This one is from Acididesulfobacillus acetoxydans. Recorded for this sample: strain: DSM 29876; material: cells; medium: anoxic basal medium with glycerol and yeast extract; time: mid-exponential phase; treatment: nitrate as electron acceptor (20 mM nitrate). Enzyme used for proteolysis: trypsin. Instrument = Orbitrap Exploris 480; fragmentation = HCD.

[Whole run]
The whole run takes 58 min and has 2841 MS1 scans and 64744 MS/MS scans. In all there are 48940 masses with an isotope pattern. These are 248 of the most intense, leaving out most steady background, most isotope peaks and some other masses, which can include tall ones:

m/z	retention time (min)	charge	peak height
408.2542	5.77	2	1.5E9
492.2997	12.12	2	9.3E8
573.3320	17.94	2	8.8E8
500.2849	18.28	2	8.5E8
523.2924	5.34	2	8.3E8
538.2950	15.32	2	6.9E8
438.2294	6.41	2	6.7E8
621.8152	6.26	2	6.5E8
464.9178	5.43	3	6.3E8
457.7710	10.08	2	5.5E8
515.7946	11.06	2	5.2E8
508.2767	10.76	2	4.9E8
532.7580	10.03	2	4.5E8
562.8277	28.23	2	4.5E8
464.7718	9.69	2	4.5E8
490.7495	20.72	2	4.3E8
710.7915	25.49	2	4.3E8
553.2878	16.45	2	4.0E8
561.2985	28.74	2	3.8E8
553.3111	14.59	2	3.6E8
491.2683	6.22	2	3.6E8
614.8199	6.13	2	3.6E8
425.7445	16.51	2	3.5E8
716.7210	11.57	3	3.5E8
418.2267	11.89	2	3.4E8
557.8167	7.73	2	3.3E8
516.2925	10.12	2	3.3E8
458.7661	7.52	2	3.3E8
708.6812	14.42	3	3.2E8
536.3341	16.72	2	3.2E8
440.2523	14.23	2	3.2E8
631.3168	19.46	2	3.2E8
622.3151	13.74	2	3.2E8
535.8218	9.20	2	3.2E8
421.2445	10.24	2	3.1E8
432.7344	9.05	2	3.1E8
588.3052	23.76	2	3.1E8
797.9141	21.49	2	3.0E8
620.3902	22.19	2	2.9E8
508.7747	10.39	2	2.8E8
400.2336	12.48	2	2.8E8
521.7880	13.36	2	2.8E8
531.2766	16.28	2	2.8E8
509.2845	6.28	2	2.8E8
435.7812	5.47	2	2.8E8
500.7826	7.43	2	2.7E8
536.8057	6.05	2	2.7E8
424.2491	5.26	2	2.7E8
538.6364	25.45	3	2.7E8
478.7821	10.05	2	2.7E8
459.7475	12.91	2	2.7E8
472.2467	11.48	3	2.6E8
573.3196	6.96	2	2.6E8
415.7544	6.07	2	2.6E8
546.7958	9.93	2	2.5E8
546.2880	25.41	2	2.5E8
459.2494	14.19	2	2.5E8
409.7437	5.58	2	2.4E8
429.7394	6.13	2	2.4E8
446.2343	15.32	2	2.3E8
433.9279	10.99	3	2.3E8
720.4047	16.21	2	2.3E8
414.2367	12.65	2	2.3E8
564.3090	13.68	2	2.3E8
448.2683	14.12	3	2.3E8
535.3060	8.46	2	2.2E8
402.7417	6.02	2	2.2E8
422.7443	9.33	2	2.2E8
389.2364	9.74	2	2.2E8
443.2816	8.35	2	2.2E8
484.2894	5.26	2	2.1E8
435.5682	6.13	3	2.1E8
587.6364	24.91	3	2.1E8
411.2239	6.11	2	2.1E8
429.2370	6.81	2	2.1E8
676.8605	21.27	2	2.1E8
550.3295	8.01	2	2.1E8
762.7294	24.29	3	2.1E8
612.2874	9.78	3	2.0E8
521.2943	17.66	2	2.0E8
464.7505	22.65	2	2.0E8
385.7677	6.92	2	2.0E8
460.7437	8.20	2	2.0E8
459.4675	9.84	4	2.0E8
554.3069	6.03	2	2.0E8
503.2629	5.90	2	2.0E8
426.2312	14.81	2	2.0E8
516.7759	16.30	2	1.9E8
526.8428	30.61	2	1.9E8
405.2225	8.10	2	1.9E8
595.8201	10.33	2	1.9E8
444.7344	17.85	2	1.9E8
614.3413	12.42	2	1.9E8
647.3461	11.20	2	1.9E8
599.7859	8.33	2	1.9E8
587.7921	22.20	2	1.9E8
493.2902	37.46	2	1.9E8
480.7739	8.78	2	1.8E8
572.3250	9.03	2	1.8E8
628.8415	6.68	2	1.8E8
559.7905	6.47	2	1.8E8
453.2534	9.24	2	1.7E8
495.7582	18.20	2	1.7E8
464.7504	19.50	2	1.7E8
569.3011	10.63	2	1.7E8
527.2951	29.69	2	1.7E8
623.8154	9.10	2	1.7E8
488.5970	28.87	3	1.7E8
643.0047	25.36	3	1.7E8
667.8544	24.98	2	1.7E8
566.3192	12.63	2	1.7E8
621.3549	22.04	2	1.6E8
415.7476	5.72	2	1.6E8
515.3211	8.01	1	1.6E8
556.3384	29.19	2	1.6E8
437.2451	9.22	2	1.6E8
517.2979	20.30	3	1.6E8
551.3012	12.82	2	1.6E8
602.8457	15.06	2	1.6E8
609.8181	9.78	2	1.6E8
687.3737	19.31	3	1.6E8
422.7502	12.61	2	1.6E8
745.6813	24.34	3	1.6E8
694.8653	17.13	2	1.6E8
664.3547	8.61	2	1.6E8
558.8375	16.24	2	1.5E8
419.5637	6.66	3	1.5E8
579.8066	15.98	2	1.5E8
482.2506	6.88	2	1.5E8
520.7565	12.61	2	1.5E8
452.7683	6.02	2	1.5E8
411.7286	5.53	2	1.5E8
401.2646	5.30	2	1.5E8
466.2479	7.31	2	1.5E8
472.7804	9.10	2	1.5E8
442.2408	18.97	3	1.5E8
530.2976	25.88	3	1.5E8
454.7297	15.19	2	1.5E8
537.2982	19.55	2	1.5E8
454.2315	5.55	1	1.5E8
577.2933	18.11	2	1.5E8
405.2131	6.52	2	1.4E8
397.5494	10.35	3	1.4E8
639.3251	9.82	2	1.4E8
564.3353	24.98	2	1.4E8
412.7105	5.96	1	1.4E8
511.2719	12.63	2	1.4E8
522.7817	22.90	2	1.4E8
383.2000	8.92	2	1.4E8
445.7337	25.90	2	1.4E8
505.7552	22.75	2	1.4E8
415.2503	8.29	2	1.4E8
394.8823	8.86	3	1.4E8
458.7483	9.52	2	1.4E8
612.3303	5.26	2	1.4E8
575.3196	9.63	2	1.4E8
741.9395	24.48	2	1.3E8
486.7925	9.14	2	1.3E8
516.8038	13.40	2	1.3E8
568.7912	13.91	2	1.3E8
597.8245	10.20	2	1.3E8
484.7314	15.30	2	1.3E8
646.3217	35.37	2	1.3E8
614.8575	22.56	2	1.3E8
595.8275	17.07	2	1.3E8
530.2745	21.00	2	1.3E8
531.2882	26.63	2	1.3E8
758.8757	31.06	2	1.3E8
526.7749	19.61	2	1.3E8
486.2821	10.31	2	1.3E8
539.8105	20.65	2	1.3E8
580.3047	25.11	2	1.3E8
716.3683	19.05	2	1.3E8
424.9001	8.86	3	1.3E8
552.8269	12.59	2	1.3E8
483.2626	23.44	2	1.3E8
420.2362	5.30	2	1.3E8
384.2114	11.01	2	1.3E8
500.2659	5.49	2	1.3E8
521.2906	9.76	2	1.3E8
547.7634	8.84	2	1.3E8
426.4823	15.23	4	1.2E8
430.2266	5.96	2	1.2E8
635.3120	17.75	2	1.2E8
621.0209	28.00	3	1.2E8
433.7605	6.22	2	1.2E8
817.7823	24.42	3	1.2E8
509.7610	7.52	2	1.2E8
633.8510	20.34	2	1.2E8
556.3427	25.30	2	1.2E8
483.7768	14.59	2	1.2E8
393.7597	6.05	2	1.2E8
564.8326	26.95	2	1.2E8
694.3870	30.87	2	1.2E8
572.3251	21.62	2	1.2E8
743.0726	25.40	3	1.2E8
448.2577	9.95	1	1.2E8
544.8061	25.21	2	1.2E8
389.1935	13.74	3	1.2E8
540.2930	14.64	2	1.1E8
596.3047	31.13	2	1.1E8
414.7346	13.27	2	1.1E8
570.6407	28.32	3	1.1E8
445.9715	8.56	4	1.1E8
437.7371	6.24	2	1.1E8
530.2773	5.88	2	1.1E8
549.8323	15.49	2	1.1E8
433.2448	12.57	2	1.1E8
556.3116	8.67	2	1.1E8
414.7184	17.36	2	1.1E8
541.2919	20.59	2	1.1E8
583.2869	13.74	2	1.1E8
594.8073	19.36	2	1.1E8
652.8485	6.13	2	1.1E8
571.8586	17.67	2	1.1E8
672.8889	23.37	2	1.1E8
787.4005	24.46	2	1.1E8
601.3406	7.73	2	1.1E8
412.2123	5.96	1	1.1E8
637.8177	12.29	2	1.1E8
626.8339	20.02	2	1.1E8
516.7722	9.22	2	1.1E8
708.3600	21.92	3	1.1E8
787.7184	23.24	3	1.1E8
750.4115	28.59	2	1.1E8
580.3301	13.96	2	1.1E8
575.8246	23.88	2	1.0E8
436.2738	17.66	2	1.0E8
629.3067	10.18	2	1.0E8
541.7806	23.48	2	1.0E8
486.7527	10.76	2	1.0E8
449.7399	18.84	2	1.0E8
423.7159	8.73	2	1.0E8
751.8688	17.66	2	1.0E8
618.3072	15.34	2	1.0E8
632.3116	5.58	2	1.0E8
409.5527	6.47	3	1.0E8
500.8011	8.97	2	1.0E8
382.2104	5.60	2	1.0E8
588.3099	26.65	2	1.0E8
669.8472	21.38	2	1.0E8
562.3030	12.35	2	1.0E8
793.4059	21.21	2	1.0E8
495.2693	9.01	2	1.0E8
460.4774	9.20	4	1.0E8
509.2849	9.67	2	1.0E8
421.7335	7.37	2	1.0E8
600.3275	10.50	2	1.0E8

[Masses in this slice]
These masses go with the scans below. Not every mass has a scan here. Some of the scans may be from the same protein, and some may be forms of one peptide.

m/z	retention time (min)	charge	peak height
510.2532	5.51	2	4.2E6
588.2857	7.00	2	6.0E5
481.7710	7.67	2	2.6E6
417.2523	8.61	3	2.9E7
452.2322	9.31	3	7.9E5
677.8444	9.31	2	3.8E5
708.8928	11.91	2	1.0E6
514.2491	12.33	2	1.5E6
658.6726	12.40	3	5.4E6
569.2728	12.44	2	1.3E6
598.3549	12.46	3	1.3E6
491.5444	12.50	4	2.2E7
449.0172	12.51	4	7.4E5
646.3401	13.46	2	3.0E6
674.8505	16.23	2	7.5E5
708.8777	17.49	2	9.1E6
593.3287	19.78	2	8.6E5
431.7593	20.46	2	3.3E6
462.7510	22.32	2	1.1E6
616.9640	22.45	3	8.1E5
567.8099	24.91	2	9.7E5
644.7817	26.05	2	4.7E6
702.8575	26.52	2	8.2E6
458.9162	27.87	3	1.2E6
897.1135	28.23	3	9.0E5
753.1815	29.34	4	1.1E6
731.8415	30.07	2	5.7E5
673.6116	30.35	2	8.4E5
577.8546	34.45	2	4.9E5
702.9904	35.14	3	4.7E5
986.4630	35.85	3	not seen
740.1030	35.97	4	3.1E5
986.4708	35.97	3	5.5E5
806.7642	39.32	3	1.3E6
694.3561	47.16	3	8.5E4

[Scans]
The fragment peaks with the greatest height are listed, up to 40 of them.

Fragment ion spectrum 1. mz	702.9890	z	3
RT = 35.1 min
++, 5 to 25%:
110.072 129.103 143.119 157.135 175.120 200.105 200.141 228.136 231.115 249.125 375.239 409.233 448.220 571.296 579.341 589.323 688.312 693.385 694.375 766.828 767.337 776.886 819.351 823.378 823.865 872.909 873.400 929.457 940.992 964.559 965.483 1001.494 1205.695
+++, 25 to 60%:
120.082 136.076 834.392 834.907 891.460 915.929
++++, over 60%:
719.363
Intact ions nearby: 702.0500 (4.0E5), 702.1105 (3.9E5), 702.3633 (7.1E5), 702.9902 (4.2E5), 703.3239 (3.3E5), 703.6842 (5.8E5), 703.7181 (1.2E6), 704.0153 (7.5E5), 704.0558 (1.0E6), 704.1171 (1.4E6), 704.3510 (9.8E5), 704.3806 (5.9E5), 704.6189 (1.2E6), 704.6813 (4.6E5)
Fragment annotation: 175.120 [y1], 375.239 [y3], 719.363 [y12++], 776.886 [y13++], 834.392 [y14++], 915.929 [y15++], 249.125 [a2], 120.082 [imm. F], 136.076 [imm. Y]
Interpretation: EFYDDPAEFRAFEDLSR (probable)
Protein: CBS domain (DEACI_0209, A0A8S0W586)

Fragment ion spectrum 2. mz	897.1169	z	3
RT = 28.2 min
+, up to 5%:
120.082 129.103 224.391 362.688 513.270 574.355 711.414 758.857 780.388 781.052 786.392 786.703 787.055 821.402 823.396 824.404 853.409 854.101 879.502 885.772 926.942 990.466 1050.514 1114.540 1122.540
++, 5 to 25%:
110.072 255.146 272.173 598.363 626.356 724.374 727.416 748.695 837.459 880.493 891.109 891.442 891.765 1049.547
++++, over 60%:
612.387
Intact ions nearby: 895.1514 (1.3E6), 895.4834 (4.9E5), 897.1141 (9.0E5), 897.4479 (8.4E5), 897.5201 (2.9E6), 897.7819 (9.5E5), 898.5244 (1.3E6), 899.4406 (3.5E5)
Fragment annotation: 574.355 [y5], 711.414 [y6], 926.942 [y16++], 724.374 [b6], 362.688 [b6++], 837.459 [b7], 1049.547 [b9], 758.857 [b14++], 823.396 [b15++], 1122.540 [b19++], 891.109 [precursor-H2O+++], 891.442 [precursor-NH3+++], 110.072 [imm. H], 120.082 [imm. F]
Interpretation: QERNPVIPDASGHDEWFHKLNSL (probable)
Protein: Uncharacterized protein (DEACI_1915, A0A8S0WY30)

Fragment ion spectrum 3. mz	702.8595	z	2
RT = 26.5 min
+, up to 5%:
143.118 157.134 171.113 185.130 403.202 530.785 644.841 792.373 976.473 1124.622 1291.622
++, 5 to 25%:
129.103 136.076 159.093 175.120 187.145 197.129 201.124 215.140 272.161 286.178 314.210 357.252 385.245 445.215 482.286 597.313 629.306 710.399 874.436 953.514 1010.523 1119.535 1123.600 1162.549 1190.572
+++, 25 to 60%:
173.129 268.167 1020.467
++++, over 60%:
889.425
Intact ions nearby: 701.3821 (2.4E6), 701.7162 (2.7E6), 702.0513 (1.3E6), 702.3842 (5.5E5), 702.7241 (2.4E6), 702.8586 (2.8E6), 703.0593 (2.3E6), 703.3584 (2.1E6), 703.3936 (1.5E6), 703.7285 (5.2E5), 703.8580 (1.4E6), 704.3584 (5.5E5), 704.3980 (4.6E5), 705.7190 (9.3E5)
Fragment annotation: 175.120 [y1], 629.306 [y5], 792.373 [y6], 889.425 [y7], 445.215 [y7++], 1020.467 [y8], 1119.535 [y9], 1190.572 [y10], 1291.622 [y11], 215.140 [b2], 286.178 [b3], 385.245 [b4], 197.129 [b2-H2O], 268.167 [b3-H2O], 187.145 [a2], 357.252 [a4], 143.118 [internal-AV-CO], 171.113 [internal-AV], 272.161 [internal-TAV], 403.202 [internal-TAVM], 136.076 [imm. Y]
Interpretation: ITAVMPYYGYAR (confident)
Protein: Ribose-phosphate pyrophosphokinase (prs, A0A8S0WE65)

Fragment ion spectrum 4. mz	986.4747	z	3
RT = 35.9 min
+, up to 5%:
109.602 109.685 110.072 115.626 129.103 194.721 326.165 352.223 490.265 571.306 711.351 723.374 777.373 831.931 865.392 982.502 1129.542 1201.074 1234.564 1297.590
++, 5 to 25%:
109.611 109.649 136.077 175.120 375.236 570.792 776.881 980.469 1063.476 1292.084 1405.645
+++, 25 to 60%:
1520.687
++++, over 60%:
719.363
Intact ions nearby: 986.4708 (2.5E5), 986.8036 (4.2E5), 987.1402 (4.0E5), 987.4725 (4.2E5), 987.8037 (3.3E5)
Against scan 1, this peptide measures about 850.46 Da heavier. Recurring here: that scan's y1, y3, y12++ and y13++.
Fragment annotation: 175.120 [y1], 375.236 [y3], 490.265 [y4], 570.792 [y9++], 719.363 [y12++], 776.881 [y13++], 1405.645 [b11], 1520.687 [b12], 1234.564 [b20++], 1292.084 [b21++], 136.077 [imm. Y]
Interpretation: AIYPSYREFYDDPAEFRAFEDLSR (probable)
Protein: CBS domain (DEACI_0209, A0A8S0W586)

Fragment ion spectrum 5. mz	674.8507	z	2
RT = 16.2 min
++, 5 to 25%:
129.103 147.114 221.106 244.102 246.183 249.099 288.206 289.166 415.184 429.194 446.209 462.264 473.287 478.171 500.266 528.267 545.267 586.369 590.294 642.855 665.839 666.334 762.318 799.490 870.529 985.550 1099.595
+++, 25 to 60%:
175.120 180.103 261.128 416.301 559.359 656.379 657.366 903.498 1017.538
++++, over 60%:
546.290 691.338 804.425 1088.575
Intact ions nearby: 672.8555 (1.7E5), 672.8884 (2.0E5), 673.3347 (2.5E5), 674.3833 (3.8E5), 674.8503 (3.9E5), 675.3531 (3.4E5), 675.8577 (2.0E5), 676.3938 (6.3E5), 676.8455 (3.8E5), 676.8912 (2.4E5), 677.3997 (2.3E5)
Fragment annotation: 175.120 [y1], 590.294 [y6], 691.338 [y7], 804.425 [y8], 903.498 [y9], 1017.538 [y10], 1088.575 [y11], 261.128 [b2], 446.209 [b4], 500.266 [y10-H2O++], 642.855 [precursor-CH4SO++], 666.334 [precursor-NH3++]
Interpretation: LM(ox)ANVITTAGADR (confident)
Protein: Ribose-phosphate pyrophosphokinase (prs, A0A8S0WE65)

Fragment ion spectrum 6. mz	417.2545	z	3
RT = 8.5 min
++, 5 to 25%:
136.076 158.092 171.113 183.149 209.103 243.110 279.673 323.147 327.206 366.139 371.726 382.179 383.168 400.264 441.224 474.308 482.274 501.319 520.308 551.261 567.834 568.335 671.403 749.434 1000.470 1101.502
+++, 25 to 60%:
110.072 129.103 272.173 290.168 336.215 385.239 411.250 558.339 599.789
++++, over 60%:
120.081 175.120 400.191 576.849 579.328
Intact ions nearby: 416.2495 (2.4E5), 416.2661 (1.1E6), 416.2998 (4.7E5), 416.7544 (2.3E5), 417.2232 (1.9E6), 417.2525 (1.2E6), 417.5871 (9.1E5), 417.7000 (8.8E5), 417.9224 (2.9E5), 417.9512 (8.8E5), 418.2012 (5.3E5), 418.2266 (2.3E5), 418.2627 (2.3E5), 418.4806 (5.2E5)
Fragment annotation: 175.120 [y1], 272.173 [y2], 400.264 [y3], 501.319 [y4], 558.339 [y5], 279.673 [y5++], 336.215 [y6++], 520.308 [y9++], 576.849 [y10++], 579.328 [b5], 290.168 [b5++], 749.434 [b7], 158.092 [y1-NH3], 327.206 [y6-H2O++], 568.335 [y10-NH3++], 183.149 [a2], 411.250 [precursor-H2O+++], 171.113 [internal-LG], 482.274 [internal-LRPD]
Interpretation: PLRPDLGTKPR (confident)
Protein: 4Fe-4S ferredoxin-type, iron-sulphur binding domain protein (DEACI_2563, A0A8S0WGH5)

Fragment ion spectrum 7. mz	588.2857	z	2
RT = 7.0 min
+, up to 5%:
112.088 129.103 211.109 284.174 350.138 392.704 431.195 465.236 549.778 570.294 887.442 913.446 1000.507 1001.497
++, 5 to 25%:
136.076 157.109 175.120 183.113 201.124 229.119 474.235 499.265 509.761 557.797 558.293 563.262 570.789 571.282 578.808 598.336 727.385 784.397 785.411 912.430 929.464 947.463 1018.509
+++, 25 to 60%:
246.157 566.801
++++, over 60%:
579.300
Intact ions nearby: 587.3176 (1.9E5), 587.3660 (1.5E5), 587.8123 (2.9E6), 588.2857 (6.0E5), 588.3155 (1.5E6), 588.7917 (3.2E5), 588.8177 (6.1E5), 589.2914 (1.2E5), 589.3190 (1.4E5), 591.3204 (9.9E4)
Fragment annotation: 284.174 [y2], 499.265 [y4], 598.336 [y5], 727.385 [y6], 784.397 [y7], 392.704 [y7++], 947.463 [y8], 474.235 [y8++], 229.119 [b2], 129.103 [y1-H2O], 929.464 [y8-H2O], 465.236 [y8-H2O++], 211.109 [b2-H2O], 431.195 [b4-H2O], 201.124 [a2], 350.138 [internal-YGE], 136.076 [imm. Y]
Interpretation: EVYGEVSQHK (probable)
Protein: 4Fe-4S ferredoxin-type, iron-sulphur binding domain protein (DEACI_2563, A0A8S0WGH5)

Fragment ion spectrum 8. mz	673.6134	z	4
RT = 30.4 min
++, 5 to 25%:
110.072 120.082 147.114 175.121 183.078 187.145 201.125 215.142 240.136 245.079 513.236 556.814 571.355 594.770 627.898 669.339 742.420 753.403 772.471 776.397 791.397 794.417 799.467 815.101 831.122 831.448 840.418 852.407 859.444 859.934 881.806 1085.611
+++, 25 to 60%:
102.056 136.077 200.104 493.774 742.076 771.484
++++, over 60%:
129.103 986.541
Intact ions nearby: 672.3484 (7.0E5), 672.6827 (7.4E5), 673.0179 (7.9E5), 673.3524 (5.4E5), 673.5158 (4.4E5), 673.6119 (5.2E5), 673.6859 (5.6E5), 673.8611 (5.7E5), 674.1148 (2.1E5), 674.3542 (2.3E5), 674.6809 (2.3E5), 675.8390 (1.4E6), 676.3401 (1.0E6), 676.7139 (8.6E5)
Fragment annotation: 147.114 [y1], 776.397 [y7], 986.541 [y9], 493.774 [y9++], 1085.611 [y10], 200.104 [b2], 129.103 [y1-H2O], 201.125 [y2-NH3], 183.078 [b2-NH3], 794.417 [b15-H2O++], 102.056 [imm. E], 136.077 [imm. Y]
Interpretation: AQGYSVGKSLLEEDKVPLAQDLMAK at M+1 (probable)
Protein: Phosphoglycerate kinase (pgk, A0A8S0WDY2)

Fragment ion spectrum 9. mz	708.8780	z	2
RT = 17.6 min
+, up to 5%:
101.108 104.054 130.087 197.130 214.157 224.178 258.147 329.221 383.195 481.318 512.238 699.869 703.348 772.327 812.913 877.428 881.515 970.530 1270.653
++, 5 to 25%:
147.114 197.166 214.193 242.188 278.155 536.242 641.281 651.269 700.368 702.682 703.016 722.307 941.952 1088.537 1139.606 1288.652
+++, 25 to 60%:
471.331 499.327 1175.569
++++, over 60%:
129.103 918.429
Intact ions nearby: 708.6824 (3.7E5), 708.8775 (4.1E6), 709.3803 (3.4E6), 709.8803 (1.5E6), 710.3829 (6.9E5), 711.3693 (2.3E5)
Fragment annotation: 147.114 [y1], 278.155 [y2], 536.242 [y4], 651.269 [y5], 722.307 [y6], 918.429 [y8], 1088.537 [y10], 1175.569 [y11], 1288.652 [y12], 242.188 [b2], 329.221 [b3], 499.327 [b5], 881.515 [b9], 1139.606 [b11], 1270.653 [b12], 129.103 [y1-H2O], 130.087 [y1-NH3], 224.178 [b2-H2O], 481.318 [b5-H2O], 101.108 [a1], 214.193 [a2], 471.331 [a5], 699.869 [precursor-H2O++], 700.368 [precursor-NH3++], 197.130 [internal-PV], 258.147 [internal-ISG], 383.195 [internal-PVAD], 512.238 [internal-PVADE], 641.281 [internal-PVADEE], 104.054 [imm. M]
Interpretation: KISGIPVADEEMK (confident)
Protein: CBS domain (DEACI_0209, A0A8S0W586)

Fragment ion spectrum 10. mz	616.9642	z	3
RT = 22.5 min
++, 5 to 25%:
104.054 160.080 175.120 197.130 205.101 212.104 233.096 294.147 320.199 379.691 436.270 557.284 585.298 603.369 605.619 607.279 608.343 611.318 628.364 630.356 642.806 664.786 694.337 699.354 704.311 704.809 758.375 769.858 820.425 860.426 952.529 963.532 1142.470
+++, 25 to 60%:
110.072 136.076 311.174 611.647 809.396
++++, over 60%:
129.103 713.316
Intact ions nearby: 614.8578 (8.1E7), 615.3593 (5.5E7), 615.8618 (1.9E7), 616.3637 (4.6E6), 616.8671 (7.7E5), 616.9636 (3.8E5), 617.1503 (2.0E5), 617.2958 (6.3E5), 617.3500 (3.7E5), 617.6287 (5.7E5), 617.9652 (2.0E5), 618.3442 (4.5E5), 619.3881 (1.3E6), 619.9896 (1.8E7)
Fragment annotation: 607.279 [y10++], 664.786 [y11++], 713.316 [y12++], 769.858 [y13++], 212.104 [b2], 311.174 [b3], 129.103 [y1-H2O], 704.311 [y12-H2O++], 704.809 [y12-NH3++], 294.147 [b3-NH3], 110.072 [imm. H]
Interpretation: NPVIPDASGHDEWFHK (probable)
Protein: Uncharacterized protein (DEACI_1915, A0A8S0WY30)

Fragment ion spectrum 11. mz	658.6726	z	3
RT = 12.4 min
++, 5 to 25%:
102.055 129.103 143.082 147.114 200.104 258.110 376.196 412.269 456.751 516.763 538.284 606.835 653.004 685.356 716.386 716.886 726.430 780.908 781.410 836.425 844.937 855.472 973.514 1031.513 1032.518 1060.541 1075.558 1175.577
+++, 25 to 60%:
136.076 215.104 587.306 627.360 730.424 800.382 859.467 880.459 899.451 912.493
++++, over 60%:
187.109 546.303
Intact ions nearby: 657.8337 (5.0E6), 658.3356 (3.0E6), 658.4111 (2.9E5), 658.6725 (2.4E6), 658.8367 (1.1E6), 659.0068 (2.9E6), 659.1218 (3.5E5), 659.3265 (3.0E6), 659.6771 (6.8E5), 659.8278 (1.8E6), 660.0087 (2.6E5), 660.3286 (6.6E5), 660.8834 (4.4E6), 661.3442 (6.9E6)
Fragment annotation: 147.114 [y1], 412.269 [y3], 627.360 [y5], 726.430 [y6], 855.472 [y7], 912.493 [y8], 456.751 [y8++], 1075.558 [y9], 538.284 [y9++], 716.386 [y12++], 780.908 [y13++], 844.937 [y14++], 880.459 [y15++], 587.306 [y15+++], 215.104 [b2], 800.382 [b7], 899.451 [b8], 129.103 [y1-H2O], 836.425 [y14-NH3++], 187.109 [a2], 200.104 [internal-AQ], 102.055 [imm. E], 136.076 [imm. Y], 716.886 [y12++ iso1], 781.410 [y13++ iso1]
Interpretation: DVAQEKEVYGEVSQHKK (confident)
Protein: 4Fe-4S ferredoxin-type, iron-sulphur binding domain protein (DEACI_2563, A0A8S0WGH5)
Likely also present: AADSNEALGINSR, 2+, precursor 659.33. Ions: 143.082 [b2], 258.110 [b3], 376.196 [y3], 546.303 [y5], 730.424 [y7], 859.467 [y8], 973.514 [y9], 1060.541 [y10], 1175.577 [y11]

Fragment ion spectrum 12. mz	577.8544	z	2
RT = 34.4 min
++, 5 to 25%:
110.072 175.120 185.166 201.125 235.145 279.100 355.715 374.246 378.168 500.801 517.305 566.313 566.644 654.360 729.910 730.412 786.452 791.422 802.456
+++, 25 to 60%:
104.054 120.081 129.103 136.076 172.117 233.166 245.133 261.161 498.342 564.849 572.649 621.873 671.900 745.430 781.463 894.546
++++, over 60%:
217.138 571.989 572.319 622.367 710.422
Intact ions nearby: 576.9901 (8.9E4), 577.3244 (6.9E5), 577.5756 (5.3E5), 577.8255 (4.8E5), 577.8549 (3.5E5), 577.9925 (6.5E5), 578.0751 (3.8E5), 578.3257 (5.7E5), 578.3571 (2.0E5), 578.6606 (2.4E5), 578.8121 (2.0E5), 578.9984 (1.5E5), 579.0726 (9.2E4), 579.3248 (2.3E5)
Fragment annotation: 175.120 [y1], 498.342 [y4], 710.422 [y6], 355.715 [y6++], 781.463 [y7], 894.546 [y8], 261.161 [b2], 374.246 [b3], 233.166 [a2], 120.081 [imm. F]
Interpretation: LFLAPDIPLR (confident)
Protein: ABC transporter (DEACI_2646, A0A8S0Y3E8)

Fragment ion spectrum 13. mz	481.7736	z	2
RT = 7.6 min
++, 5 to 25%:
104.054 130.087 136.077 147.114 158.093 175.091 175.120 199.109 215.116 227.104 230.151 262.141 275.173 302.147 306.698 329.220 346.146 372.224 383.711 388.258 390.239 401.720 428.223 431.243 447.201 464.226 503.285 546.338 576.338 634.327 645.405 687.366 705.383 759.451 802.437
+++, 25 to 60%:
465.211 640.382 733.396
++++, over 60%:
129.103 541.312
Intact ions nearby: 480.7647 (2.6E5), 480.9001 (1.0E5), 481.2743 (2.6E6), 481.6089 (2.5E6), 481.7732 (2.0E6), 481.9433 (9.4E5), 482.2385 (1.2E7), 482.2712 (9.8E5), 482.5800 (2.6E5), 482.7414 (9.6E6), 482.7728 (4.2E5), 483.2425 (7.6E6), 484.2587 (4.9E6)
Fragment annotation: 147.114 [y1], 275.173 [y2], 388.258 [y3], 503.285 [y4], 634.327 [y5], 733.396 [y6], 230.151 [b2], 329.220 [b3], 129.103 [y1-H2O], 130.087 [y1-NH3], 346.146 [internal-VMD], 104.054 [imm. M]
Interpretation: TKVMDIQK (confident)
Protein: 4Fe-4S ferredoxin-type, iron-sulphur binding domain protein (DEACI_2563, A0A8S0WGH5)
Likely also present: IVRGDVPESVKDK, 3+, precursor 481.28. Ions: 262.141 [y2], 390.239 [y3], 541.312 [b5], 576.338 [y5], 640.382 [b6], 705.383 [y6], 802.437 [y7]

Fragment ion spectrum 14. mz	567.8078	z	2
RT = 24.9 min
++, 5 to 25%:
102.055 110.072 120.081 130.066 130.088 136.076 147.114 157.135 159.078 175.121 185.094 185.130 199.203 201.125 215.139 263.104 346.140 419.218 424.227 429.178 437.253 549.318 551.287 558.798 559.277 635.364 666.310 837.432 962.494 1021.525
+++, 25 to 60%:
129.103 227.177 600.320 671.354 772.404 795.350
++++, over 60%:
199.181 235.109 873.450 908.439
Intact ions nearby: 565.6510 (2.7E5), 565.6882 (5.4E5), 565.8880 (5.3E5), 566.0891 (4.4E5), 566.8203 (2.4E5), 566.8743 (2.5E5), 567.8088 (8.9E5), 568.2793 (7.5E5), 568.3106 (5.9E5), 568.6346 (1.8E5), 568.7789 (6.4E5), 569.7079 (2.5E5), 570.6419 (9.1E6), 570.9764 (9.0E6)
Fragment annotation: 147.114 [y1], 551.287 [y4], 666.310 [y5], 795.350 [y6], 908.439 [y7], 1021.525 [y8], 227.177 [b2], 129.103 [y1-H2O], 130.088 [y1-NH3], 199.181 [a2], 558.798 [precursor-H2O++], 102.055 [imm. E], 120.081 [imm. F]
Interpretation: IILEDFQEK (confident)
Protein: Cro/C1-type HTH domain protein (DEACI_0087, A0A8S0Y1G7)
Likely also present: DFTTAYYVR, 2+, precursor 568.28. Ions: 175.121 [y1], 263.104 [b2], 437.253 [y3], 600.320 [y4], 671.354 [y5], 772.404 [y6], 873.450 [y7]

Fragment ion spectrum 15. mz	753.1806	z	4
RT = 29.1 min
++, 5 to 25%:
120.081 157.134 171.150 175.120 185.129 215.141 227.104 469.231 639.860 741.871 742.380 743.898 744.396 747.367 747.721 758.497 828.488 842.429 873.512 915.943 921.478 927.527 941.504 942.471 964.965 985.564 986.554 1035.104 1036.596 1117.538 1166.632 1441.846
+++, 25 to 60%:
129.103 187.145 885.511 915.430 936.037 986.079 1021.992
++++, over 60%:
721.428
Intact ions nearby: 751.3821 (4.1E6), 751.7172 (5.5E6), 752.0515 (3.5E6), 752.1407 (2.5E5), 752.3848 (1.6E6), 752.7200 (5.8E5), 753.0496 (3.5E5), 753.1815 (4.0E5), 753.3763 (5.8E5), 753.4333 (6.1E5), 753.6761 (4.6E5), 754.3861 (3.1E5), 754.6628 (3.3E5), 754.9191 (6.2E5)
Fragment annotation: 1441.846 [y12], 721.428 [y12++], 828.488 [y14++], 885.511 [y15++], 936.037 [y16++], 985.564 [y17++], 1035.104 [y18++], 185.129 [b2], 842.429 [b8], 941.504 [b9], 129.103 [y1-H2O], 927.527 [y16-NH3++], 157.134 [a2]
Interpretation: LADSVINEVVVTNTIPLSEDKRIDKLK (probable)
Protein: Ribose-phosphate pyrophosphokinase (prs, A0A8S0WE65)

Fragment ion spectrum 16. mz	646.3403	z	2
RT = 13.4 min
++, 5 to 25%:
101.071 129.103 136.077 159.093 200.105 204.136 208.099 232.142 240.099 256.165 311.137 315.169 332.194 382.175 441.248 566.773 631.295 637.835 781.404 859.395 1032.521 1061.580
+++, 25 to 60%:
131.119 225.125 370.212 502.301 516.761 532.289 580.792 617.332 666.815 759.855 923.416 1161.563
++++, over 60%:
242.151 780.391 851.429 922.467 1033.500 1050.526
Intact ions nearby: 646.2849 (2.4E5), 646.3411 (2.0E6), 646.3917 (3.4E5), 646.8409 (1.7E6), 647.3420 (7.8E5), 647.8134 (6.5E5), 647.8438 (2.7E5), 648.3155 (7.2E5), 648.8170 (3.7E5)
Fragment annotation: 204.136 [y2], 332.194 [y3], 502.301 [y5], 617.332 [y6], 780.391 [y7], 851.429 [y8], 922.467 [y9], 1050.526 [y10], 242.151 [b2], 370.212 [b3], 441.248 [b4], 129.103 [y1-H2O], 315.169 [y3-NH3], 1032.521 [y10-H2O], 1033.500 [y10-NH3], 516.761 [y10-H2O++], 1161.563 [y11-NH3], 580.792 [y11-H2O++], 225.125 [b2-NH3], 200.105 [internal-QA], 101.071 [imm. Q], 136.077 [imm. Y]
Interpretation: IQQAAYDGLQGK (confident)
Protein: Penicillin binding protein transpeptidase domain (DEACI_0086, A0A8S0WKL6)

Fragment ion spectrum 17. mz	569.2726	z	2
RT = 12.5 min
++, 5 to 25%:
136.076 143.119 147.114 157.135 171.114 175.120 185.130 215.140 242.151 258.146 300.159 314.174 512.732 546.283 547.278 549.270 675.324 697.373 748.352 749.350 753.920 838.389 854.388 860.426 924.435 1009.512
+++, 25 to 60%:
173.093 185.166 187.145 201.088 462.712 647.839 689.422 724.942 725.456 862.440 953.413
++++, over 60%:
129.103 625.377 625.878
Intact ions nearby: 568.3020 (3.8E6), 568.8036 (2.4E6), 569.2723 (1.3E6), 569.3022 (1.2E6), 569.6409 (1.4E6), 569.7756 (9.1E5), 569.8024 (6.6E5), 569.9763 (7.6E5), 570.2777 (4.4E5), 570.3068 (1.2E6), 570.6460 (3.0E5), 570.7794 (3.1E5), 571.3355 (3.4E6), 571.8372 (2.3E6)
Fragment annotation: 175.120 [y1], 546.283 [y4], 675.324 [y5], 838.389 [y6], 953.413 [y7], 512.732 [y8++], 185.130 [b2], 300.159 [b3], 157.135 [a2], 136.076 [imm. Y]
Interpretation: LADYEHYAR (confident)
Protein: Cro/C1-type HTH domain protein (DEACI_0087, A0A8S0Y1G7)

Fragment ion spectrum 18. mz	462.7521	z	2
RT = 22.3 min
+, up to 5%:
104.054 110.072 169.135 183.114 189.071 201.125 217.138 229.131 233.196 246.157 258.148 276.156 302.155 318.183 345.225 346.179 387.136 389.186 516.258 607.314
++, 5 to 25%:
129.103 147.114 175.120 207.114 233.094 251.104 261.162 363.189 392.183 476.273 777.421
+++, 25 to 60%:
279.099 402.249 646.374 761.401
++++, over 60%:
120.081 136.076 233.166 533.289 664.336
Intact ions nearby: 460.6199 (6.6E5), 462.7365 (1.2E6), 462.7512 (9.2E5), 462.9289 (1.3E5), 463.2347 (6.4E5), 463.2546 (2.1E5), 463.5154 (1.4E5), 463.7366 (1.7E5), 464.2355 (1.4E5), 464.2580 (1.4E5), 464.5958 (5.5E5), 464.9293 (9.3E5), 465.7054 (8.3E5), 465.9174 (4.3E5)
Fragment annotation: 147.114 [y1], 276.156 [y2], 363.189 [y3], 476.273 [y4], 607.314 [y5], 664.336 [y6], 777.421 [y7], 261.162 [b2], 318.183 [b3], 129.103 [y1-H2O], 258.148 [y2-H2O], 233.166 [a2], 183.114 [internal-LS-H2O], 189.071 [internal-GM], 201.125 [internal-LS], 302.155 [internal-IGM], 389.186 [internal-GMLS], 104.054 [imm. M], 120.081 [imm. F]
Interpretation: FIGMLSEK (confident)
Protein: CBS domain (DEACI_0209, A0A8S0W586)
Likely also present: YDLMGVAR, 2+, precursor 462.74. Ions: 175.120 [y1], 246.157 [y2], 279.099 [b2], 345.225 [y3], 392.183 [b3], 402.249 [y4], 533.289 [y5], 646.374 [y6], 761.401 [y7]

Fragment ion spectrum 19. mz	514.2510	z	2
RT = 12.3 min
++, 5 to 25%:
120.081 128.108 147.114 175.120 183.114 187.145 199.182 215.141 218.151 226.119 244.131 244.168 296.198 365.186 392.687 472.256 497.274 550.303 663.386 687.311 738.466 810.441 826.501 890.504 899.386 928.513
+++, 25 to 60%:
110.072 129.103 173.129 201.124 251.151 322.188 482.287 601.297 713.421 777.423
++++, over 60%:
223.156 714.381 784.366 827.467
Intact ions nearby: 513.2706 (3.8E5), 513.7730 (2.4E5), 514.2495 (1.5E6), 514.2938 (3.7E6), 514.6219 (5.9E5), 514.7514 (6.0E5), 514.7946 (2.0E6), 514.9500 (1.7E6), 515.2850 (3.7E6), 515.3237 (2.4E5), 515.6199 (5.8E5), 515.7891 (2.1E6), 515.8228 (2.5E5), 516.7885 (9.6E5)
Fragment annotation: 175.120 [y1], 322.188 [y2], 687.311 [y5], 784.366 [y6], 392.687 [y6++], 899.386 [y7], 244.131 [b2], 226.119 [b2-H2O], 120.081 [imm. F]
Interpretation: KDPYSDFR (confident)
Protein: Cro/C1-type HTH domain protein (DEACI_0087, A0A8S0Y1G7)
Likely also present: VTILENNPK, 2+, precursor 514.30. Ions: 147.114 [y1], 201.124 [b2], 244.168 [y2], 472.256 [y4], 601.297 [y5], 714.381 [y6], 827.467 [y7], 928.513 [y8]

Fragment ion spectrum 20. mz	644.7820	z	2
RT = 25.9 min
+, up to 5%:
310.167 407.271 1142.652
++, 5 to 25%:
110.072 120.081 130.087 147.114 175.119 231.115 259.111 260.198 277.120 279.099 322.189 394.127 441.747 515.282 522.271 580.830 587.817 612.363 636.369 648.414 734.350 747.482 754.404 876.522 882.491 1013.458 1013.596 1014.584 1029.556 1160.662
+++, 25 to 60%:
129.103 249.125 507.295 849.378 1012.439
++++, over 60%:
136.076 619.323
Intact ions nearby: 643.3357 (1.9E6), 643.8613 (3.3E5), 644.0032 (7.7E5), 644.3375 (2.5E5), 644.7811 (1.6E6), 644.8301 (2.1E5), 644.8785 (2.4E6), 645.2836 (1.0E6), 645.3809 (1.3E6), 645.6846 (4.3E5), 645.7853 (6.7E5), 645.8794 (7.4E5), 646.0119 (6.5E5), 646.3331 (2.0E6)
Fragment annotation: 175.119 [y1], 322.189 [y2], 522.271 [y4], 619.323 [y5], 310.167 [y5++], 734.350 [y6], 849.378 [y7], 1012.439 [y8], 277.120 [b2], 259.111 [b2-H2O], 249.125 [a2], 279.099 [internal-YD], 394.127 [internal-YDD], 120.081 [imm. F], 136.076 [imm. Y]
Interpretation: EFYDDPAEFR (confident)
Protein: CBS domain (DEACI_0209, A0A8S0W586)
Likely also present: KFHEVLQFLK, 2+, precursor 644.88. Ions: 147.114 [y1], 260.198 [y2], 648.414 [y5], 747.482 [y6], 876.522 [y7], 882.491 [b7], 1029.556 [b8]

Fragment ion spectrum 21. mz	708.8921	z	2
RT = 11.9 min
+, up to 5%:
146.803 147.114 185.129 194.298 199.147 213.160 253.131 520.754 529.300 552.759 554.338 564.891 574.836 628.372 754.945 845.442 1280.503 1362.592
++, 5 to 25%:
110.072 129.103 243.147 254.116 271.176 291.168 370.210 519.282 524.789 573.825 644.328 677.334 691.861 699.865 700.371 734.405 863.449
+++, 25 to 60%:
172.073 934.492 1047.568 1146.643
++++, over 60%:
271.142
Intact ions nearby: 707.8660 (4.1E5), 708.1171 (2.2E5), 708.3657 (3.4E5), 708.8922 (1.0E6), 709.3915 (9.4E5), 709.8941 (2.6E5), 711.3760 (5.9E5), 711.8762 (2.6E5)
Fragment annotation: 147.114 [y1], 291.168 [y3], 519.282 [y5], 734.405 [y7], 863.449 [y8], 934.492 [y9], 1047.568 [y10], 1146.643 [y11], 573.825 [y11++], 172.073 [b2], 271.142 [b3], 370.210 [b4], 554.338 [b6], 129.103 [y1-H2O], 845.442 [y8-H2O], 253.131 [b3-H2O], 254.116 [b3-NH3], 243.147 [a3], 700.371 [precursor-NH3++], 185.129 [internal-LA], 199.147 [internal-VV], 213.160 [internal-VL]
Interpretation: NGVVLAESKVESGK (confident)
Protein: Penicillin binding protein transpeptidase domain (DEACI_0086, A0A8S0WKL6)

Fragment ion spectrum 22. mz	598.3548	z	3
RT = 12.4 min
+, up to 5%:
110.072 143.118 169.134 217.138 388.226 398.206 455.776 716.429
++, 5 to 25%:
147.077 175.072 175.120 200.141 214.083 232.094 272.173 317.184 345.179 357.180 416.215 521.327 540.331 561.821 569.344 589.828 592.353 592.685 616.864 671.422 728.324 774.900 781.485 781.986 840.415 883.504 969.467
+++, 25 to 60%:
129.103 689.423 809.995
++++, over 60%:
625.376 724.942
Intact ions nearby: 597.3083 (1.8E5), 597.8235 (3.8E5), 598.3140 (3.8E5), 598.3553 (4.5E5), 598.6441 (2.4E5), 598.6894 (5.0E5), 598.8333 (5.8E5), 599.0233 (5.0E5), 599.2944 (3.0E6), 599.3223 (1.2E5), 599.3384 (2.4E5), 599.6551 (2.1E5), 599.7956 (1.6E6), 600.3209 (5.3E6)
Compared with scan 6, the neutral mass is about 543.30 Da heavier. Shared peaks include that scan's y1 and y2. Shifted by that mass, divided by the ion's charge: scan 6's b5++ to 561.821 (b11++ here).
Fragment annotation: 175.120 [y1], 272.173 [y2], 671.422 [y6], 883.504 [y8], 625.376 [y11++], 689.423 [y12++], 724.942 [y13++], 781.485 [y14++], 521.327 [y14+++], 809.995 [y15++], 569.344 [y16+++], 175.072 [b2], 232.094 [b3], 345.179 [b4], 416.215 [b5], 455.776 [b9++], 561.821 [b11++], 540.331 [y5-H2O], 616.864 [y11-NH3++], 716.429 [y13-NH3++], 214.083 [b3-H2O], 398.206 [b5-H2O], 147.077 [a2], 317.184 [a4], 592.353 [precursor-H2O+++], 592.685 [precursor-NH3+++], 200.141 [internal-AK], 781.986 [y14++ iso1]
Interpretation: SSGLAKPLRPDLGTKPR (confident)
Protein: 4Fe-4S ferredoxin-type, iron-sulphur binding domain protein (DEACI_2563, A0A8S0WGH5)

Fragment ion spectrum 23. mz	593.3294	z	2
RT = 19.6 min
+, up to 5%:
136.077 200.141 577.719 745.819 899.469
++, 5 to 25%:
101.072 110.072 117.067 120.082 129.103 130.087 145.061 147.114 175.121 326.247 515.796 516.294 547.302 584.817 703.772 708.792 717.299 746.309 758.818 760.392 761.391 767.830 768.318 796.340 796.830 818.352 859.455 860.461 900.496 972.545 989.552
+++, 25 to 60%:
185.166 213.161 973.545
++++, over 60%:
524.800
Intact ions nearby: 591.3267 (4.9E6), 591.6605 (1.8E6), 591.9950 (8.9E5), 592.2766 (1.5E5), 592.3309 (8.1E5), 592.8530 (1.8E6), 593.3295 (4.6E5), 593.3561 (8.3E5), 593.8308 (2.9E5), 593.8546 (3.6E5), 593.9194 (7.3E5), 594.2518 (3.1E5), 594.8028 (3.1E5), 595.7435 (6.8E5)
Fragment annotation: nothing assigned
Interpretation: not identified

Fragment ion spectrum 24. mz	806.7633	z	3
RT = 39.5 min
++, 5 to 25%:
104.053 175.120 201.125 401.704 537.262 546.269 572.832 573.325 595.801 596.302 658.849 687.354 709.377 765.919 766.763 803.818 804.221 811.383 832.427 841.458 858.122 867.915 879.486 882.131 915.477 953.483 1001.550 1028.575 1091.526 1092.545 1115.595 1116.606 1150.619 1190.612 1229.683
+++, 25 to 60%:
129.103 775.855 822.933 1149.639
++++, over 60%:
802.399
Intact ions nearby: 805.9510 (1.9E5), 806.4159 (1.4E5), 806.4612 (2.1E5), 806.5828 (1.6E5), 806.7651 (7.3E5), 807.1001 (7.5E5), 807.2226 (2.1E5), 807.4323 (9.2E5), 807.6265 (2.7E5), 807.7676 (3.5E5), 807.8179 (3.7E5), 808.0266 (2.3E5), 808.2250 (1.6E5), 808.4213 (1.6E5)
Fragment annotation: 802.399 [y7], 401.704 [y7++], 915.477 [y8], 1028.575 [y9], 1115.595 [y10], 1091.526 [b10], 546.269 [b10++], 1190.612 [b11], 595.801 [b11++], 129.103 [y1-H2O], 537.262 [b10-H2O++], 687.354 [b13-NH3++], 104.053 [imm. M], 1116.606 [y10 iso1]
Interpretation: MQVKDIMSSAVISLLPEDSVQK (probable)
Protein: CBS domain (DEACI_0209, A0A8S0W586)

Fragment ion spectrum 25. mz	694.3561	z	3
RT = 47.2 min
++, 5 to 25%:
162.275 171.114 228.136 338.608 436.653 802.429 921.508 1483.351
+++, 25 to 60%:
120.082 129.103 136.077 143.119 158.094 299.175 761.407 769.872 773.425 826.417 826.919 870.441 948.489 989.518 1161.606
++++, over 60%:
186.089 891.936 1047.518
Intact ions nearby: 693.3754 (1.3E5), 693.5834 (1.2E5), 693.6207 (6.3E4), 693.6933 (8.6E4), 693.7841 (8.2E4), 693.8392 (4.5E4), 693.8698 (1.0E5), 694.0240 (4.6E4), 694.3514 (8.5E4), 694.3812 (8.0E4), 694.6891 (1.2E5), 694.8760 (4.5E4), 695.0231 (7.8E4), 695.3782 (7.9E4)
Fragment annotation: 773.425 [y8], 769.872 [y15++], 826.417 [y16++], 891.936 [y17++], 948.489 [y18++], 186.089 [b2], 299.175 [b3], 158.094 [a2], 826.919 [y16++ iso1]
Interpretation: NAIMIDDIIDTAGTIAQGAR with a sodium ion in place of a proton (+21.982 Da); the site is not settled (unlikely)
Protein: Ribose-phosphate pyrophosphokinase (prs, A0A8S0WE65), if the peptide is right

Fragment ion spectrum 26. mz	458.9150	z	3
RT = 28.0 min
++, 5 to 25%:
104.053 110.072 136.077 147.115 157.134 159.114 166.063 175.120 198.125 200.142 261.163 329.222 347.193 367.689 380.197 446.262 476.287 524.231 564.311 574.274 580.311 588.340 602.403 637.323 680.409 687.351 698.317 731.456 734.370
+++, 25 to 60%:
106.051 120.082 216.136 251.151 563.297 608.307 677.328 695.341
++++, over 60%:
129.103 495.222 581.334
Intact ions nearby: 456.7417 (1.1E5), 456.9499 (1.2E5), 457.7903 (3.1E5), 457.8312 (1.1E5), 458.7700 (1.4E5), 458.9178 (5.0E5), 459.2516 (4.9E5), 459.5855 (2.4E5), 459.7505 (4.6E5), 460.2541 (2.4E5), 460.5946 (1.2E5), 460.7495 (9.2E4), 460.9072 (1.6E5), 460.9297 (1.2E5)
Fragment annotation: 106.051 [y1], 581.334 [y5], 680.409 [y6], 251.151 [b2], 380.197 [b3], 495.222 [b4], 608.307 [b5], 695.341 [b6], 476.287 [y4-H2O], 564.311 [y5-NH3], 677.328 [b6-H2O], 580.311 [a5], 198.125 [internal-SK-H2O], 216.136 [internal-SK], 261.163 [internal-LF], 329.222 [internal-SKL], 110.072 [imm. H], 120.082 [imm. F]
Interpretation: IHEDLSVSKLFS (confident)
Protein: Ribose-phosphate pyrophosphokinase (prs, A0A8S0WE65)

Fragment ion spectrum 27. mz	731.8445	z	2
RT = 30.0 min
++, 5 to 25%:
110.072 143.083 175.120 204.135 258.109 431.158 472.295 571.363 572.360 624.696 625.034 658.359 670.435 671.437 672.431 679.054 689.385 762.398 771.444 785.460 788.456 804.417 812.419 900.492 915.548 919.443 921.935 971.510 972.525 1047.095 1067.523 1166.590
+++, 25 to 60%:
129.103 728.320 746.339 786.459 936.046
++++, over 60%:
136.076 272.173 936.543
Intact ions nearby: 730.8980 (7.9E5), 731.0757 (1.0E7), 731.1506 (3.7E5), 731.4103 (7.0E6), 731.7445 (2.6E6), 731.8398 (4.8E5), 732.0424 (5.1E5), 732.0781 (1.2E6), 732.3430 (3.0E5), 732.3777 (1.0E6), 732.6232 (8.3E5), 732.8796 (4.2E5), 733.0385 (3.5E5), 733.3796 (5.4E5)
Fragment annotation: 204.135 [y2], 689.385 [y7], 804.417 [y8], 919.443 [y9], 431.158 [b4], 129.103 [y1-H2O]
Interpretation: (pyro)-QFGDLDDPTSTVGK (probable)
Protein: 4Fe-4S ferredoxin-type, iron-sulphur binding domain protein (DEACI_2563, A0A8S0WGH5)

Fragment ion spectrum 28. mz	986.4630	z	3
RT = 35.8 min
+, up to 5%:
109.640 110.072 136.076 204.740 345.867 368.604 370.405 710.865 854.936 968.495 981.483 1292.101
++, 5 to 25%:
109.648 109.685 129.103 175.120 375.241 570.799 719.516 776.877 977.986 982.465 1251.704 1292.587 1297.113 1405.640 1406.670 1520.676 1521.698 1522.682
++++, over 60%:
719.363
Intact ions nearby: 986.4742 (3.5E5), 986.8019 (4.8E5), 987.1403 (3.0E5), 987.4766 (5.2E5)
Same precursor as scan 4 and at about the same time. The peaks in common include that scan's b11, b12, b21++, y1, y3, y9++, y12++ and y13++.
Fragment annotation: 175.120 [y1], 375.241 [y3], 570.799 [y9++], 719.363 [y12++], 776.877 [y13++], 1405.640 [b11], 1520.676 [b12], 1292.101 [b21++], 136.076 [imm. Y]
Interpretation: AIYPSYREFYDDPAEFRAFEDLSR (possible)
Protein: CBS domain (DEACI_0209, A0A8S0W586), if the peptide is right

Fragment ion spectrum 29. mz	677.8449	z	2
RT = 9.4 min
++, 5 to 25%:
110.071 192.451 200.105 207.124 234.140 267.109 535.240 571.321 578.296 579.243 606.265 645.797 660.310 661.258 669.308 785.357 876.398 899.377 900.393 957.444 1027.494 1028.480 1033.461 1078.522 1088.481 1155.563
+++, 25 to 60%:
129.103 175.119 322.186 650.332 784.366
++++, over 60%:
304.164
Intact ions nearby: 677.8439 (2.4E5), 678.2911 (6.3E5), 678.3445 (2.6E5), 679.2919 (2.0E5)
Relative to scan 19, this peptide measures about 327.19 Da heavier. Shared peaks include that scan's y1, y2, y6 and y7. Moved by the same mass: that scan's b2 to 571.321 (b5 here).
Fragment annotation: 175.119 [y1], 322.186 [y2], 784.366 [y6], 899.377 [y7], 1027.494 [y8], 1155.563 [y9], 578.296 [y9++], 200.105 [b2], 571.321 [b5], 669.308 [y5-H2O]
Interpretation: AQKKDPYSDFR (confident)
Protein: Cro/C1-type HTH domain protein (DEACI_0087, A0A8S0Y1G7)

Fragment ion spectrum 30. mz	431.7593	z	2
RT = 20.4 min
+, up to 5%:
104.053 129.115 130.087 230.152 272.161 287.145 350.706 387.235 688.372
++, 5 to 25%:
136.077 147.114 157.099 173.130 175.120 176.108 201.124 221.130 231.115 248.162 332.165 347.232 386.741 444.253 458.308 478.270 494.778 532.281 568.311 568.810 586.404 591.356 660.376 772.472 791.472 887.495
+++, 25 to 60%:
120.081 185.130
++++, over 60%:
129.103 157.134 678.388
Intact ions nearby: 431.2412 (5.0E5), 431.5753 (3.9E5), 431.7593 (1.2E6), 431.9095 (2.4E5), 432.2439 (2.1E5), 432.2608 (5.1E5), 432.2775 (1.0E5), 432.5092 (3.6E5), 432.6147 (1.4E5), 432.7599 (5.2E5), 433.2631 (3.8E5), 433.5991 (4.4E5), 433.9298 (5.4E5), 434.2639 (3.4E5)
Fragment annotation: 147.114 [y1], 248.162 [y2], 347.232 [y3], 478.270 [y4], 591.356 [y5], 678.388 [y6], 791.472 [y7], 185.130 [b2], 272.161 [b3], 129.103 [y1-H2O], 130.087 [y1-NH3], 230.152 [y2-H2O], 660.376 [y6-H2O], 387.235 [y7-H2O++], 157.134 [a2], 173.130 [internal-LS-CO], 201.124 [internal-LS], 231.115 [internal-MV], 332.165 [internal-SLM], 104.053 [imm. M]
Interpretation: ALSLMVTK (confident)
Protein: CBS domain (DEACI_0209, A0A8S0W586)
Likely also present: GVFTDGEKAVLR, 3+, precursor 431.24. Ions: 157.099 [b2], 175.120 [y1], 458.308 [y4], 586.404 [y5], 772.472 [y7], 887.495 [y8]

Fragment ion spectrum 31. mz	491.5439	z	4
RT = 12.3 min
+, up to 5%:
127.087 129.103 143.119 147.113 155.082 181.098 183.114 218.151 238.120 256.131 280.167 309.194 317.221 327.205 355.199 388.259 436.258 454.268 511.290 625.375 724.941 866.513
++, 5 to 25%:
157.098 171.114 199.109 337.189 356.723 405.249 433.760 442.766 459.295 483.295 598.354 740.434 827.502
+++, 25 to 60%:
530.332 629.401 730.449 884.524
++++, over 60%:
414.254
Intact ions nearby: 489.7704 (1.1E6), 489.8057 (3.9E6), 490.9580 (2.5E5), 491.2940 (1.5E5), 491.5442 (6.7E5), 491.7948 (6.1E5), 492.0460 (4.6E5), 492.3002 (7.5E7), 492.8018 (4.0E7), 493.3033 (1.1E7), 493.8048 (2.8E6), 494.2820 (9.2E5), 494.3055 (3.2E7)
Fragment annotation: 625.375 [y11++], 724.941 [y13++], 598.354 [y17+++], 171.114 [b2], 483.295 [y4-H2O], 327.205 [y6-H2O++], 511.290 [y9-H2O++], 454.268 [b10-NH3++], 143.119 [a2]
Interpretation: AVSSGLAKPLRPDLGTKPR (possible)
Protein: 4Fe-4S ferredoxin-type, iron-sulphur binding domain protein (DEACI_2563, A0A8S0WGH5), if the peptide is right
Likely also present: VGPTVAAAVAK, 2+, precursor 492.30. Ions: 147.113 [y1], 157.098 [b2], 218.151 [y2], 355.199 [b4], 459.295 [y5], 530.332 [y6], 629.401 [y7], 730.449 [y8], 827.502 [y9], 884.524 [y10]

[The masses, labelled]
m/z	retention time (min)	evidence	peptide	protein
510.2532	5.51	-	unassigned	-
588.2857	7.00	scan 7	EVYGEVSQHK	4Fe-4S ferredoxin-type, iron-sulphur binding domain protein (A0A8S0WGH5)
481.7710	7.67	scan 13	TKVMDIQK	4Fe-4S ferredoxin-type, iron-sulphur binding domain protein (A0A8S0WGH5)
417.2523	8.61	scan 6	PLRPDLGTKPR	4Fe-4S ferredoxin-type, iron-sulphur binding domain protein (A0A8S0WGH5)
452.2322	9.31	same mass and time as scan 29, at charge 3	AQKKDPYSDFR	Cro/C1-type HTH domain protein (A0A8S0Y1G7)
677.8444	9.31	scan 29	AQKKDPYSDFR	Cro/C1-type HTH domain protein (A0A8S0Y1G7)
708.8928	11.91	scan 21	NGVVLAESKVESGK	Penicillin binding protein transpeptidase domain (A0A8S0WKL6)
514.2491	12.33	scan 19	KDPYSDFR	Cro/C1-type HTH domain protein (A0A8S0Y1G7)
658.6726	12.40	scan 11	DVAQEKEVYGEVSQHKK	4Fe-4S ferredoxin-type, iron-sulphur binding domain protein (A0A8S0WGH5)
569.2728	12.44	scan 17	LADYEHYAR	Cro/C1-type HTH domain protein (A0A8S0Y1G7)
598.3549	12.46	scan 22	SSGLAKPLRPDLGTKPR	4Fe-4S ferredoxin-type, iron-sulphur binding domain protein (A0A8S0WGH5)
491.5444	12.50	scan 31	AVSSGLAKPLRPDLGTKPR (uncertain)	4Fe-4S ferredoxin-type, iron-sulphur binding domain protein (A0A8S0WGH5), if the peptide is right
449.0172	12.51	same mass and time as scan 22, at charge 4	SSGLAKPLRPDLGTKPR	4Fe-4S ferredoxin-type, iron-sulphur binding domain protein (A0A8S0WGH5)
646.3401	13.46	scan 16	IQQAAYDGLQGK	Penicillin binding protein transpeptidase domain (A0A8S0WKL6)
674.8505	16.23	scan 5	LM(ox)ANVITTAGADR	prs
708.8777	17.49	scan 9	KISGIPVADEEMK	CBS domain (A0A8S0W586)
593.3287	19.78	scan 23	unassigned	-
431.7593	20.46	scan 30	ALSLMVTK	CBS domain (A0A8S0W586)
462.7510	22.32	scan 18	FIGMLSEK	CBS domain (A0A8S0W586)
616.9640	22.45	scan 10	NPVIPDASGHDEWFHK	Uncharacterized protein (A0A8S0WY30)
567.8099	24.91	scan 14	IILEDFQEK	Cro/C1-type HTH domain protein (A0A8S0Y1G7)
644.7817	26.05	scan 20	EFYDDPAEFR	CBS domain (A0A8S0W586)
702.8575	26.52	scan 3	ITAVMPYYGYAR	prs
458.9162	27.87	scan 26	IHEDLSVSKLFS	prs
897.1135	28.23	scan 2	QERNPVIPDASGHDEWFHKLNSL	Uncharacterized protein (A0A8S0WY30)
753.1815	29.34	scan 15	LADSVINEVVVTNTIPLSEDKRIDKLK	prs
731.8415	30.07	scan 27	(pyro)-QFGDLDDPTSTVGK	4Fe-4S ferredoxin-type, iron-sulphur binding domain protein (A0A8S0WGH5)
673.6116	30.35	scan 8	AQGYSVGKSLLEEDKVPLAQDLMAK at M+1	pgk
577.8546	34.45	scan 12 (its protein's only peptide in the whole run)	LFLAPDIPLR	ABC transporter (A0A8S0Y3E8) (rests on one peptide)
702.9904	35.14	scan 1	EFYDDPAEFRAFEDLSR	CBS domain (A0A8S0W586)
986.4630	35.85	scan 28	AIYPSYREFYDDPAEFRAFEDLSR (uncertain)	CBS domain (A0A8S0W586), if the peptide is right
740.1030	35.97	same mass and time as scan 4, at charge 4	AIYPSYREFYDDPAEFRAFEDLSR	CBS domain (A0A8S0W586)
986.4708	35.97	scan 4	AIYPSYREFYDDPAEFRAFEDLSR	CBS domain (A0A8S0W586)
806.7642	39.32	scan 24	MQVKDIMSSAVISLLPEDSVQK	CBS domain (A0A8S0W586)
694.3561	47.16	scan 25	NAIMIDDIIDTAGTIAQGAR with a sodium ion in place of a proton (+21.982 Da); the site is not settled (only a guess)	prs, if the peptide is right

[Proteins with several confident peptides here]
- Scans 1, 4, 9, 18, 20, 24 and 30: 7 peptides of CBS domain (DEACI_0209, A0A8S0W586). These scans cover residues 1-22, 31-51, 56-79 and 109-116 of its 151 residues. Scan 28 may belong here too.
- Scans 2 and 10: 2 peptides of Uncharacterized protein (DEACI_1915, A0A8S0WY30). These scans cover residues 41-63 of its 63 residues.
- Scans 3, 5, 15 and 26: 4 peptides of Ribose-phosphate pyrophosphokinase (prs, A0A8S0WE65). These scans cover residues 87-98, 113-125, 261-287 and 302-313 of its 313 residues. Scan 25 may belong here too.
- Scans 6, 7, 11, 13, 22 and 27: 6 peptides of 4Fe-4S ferredoxin-type, iron-sulphur binding domain protein (DEACI_2563, A0A8S0WGH5). These scans cover residues 38-45, 114-130, 161-174 and 177-193 of its 198 residues. Scan 31 may belong here too.
- Scans 14, 17, 19 and 29: 4 peptides of Cro/C1-type HTH domain protein (DEACI_0087, A0A8S0Y1G7). These scans cover residues 78-88, 117-125 and 132-140 of its 225 residues.
- Scans 16 and 21: 2 peptides of Penicillin binding protein transpeptidase domain (DEACI_0086, A0A8S0WKL6). These scans cover residues 50-63 and 131-142 of its 459 residues.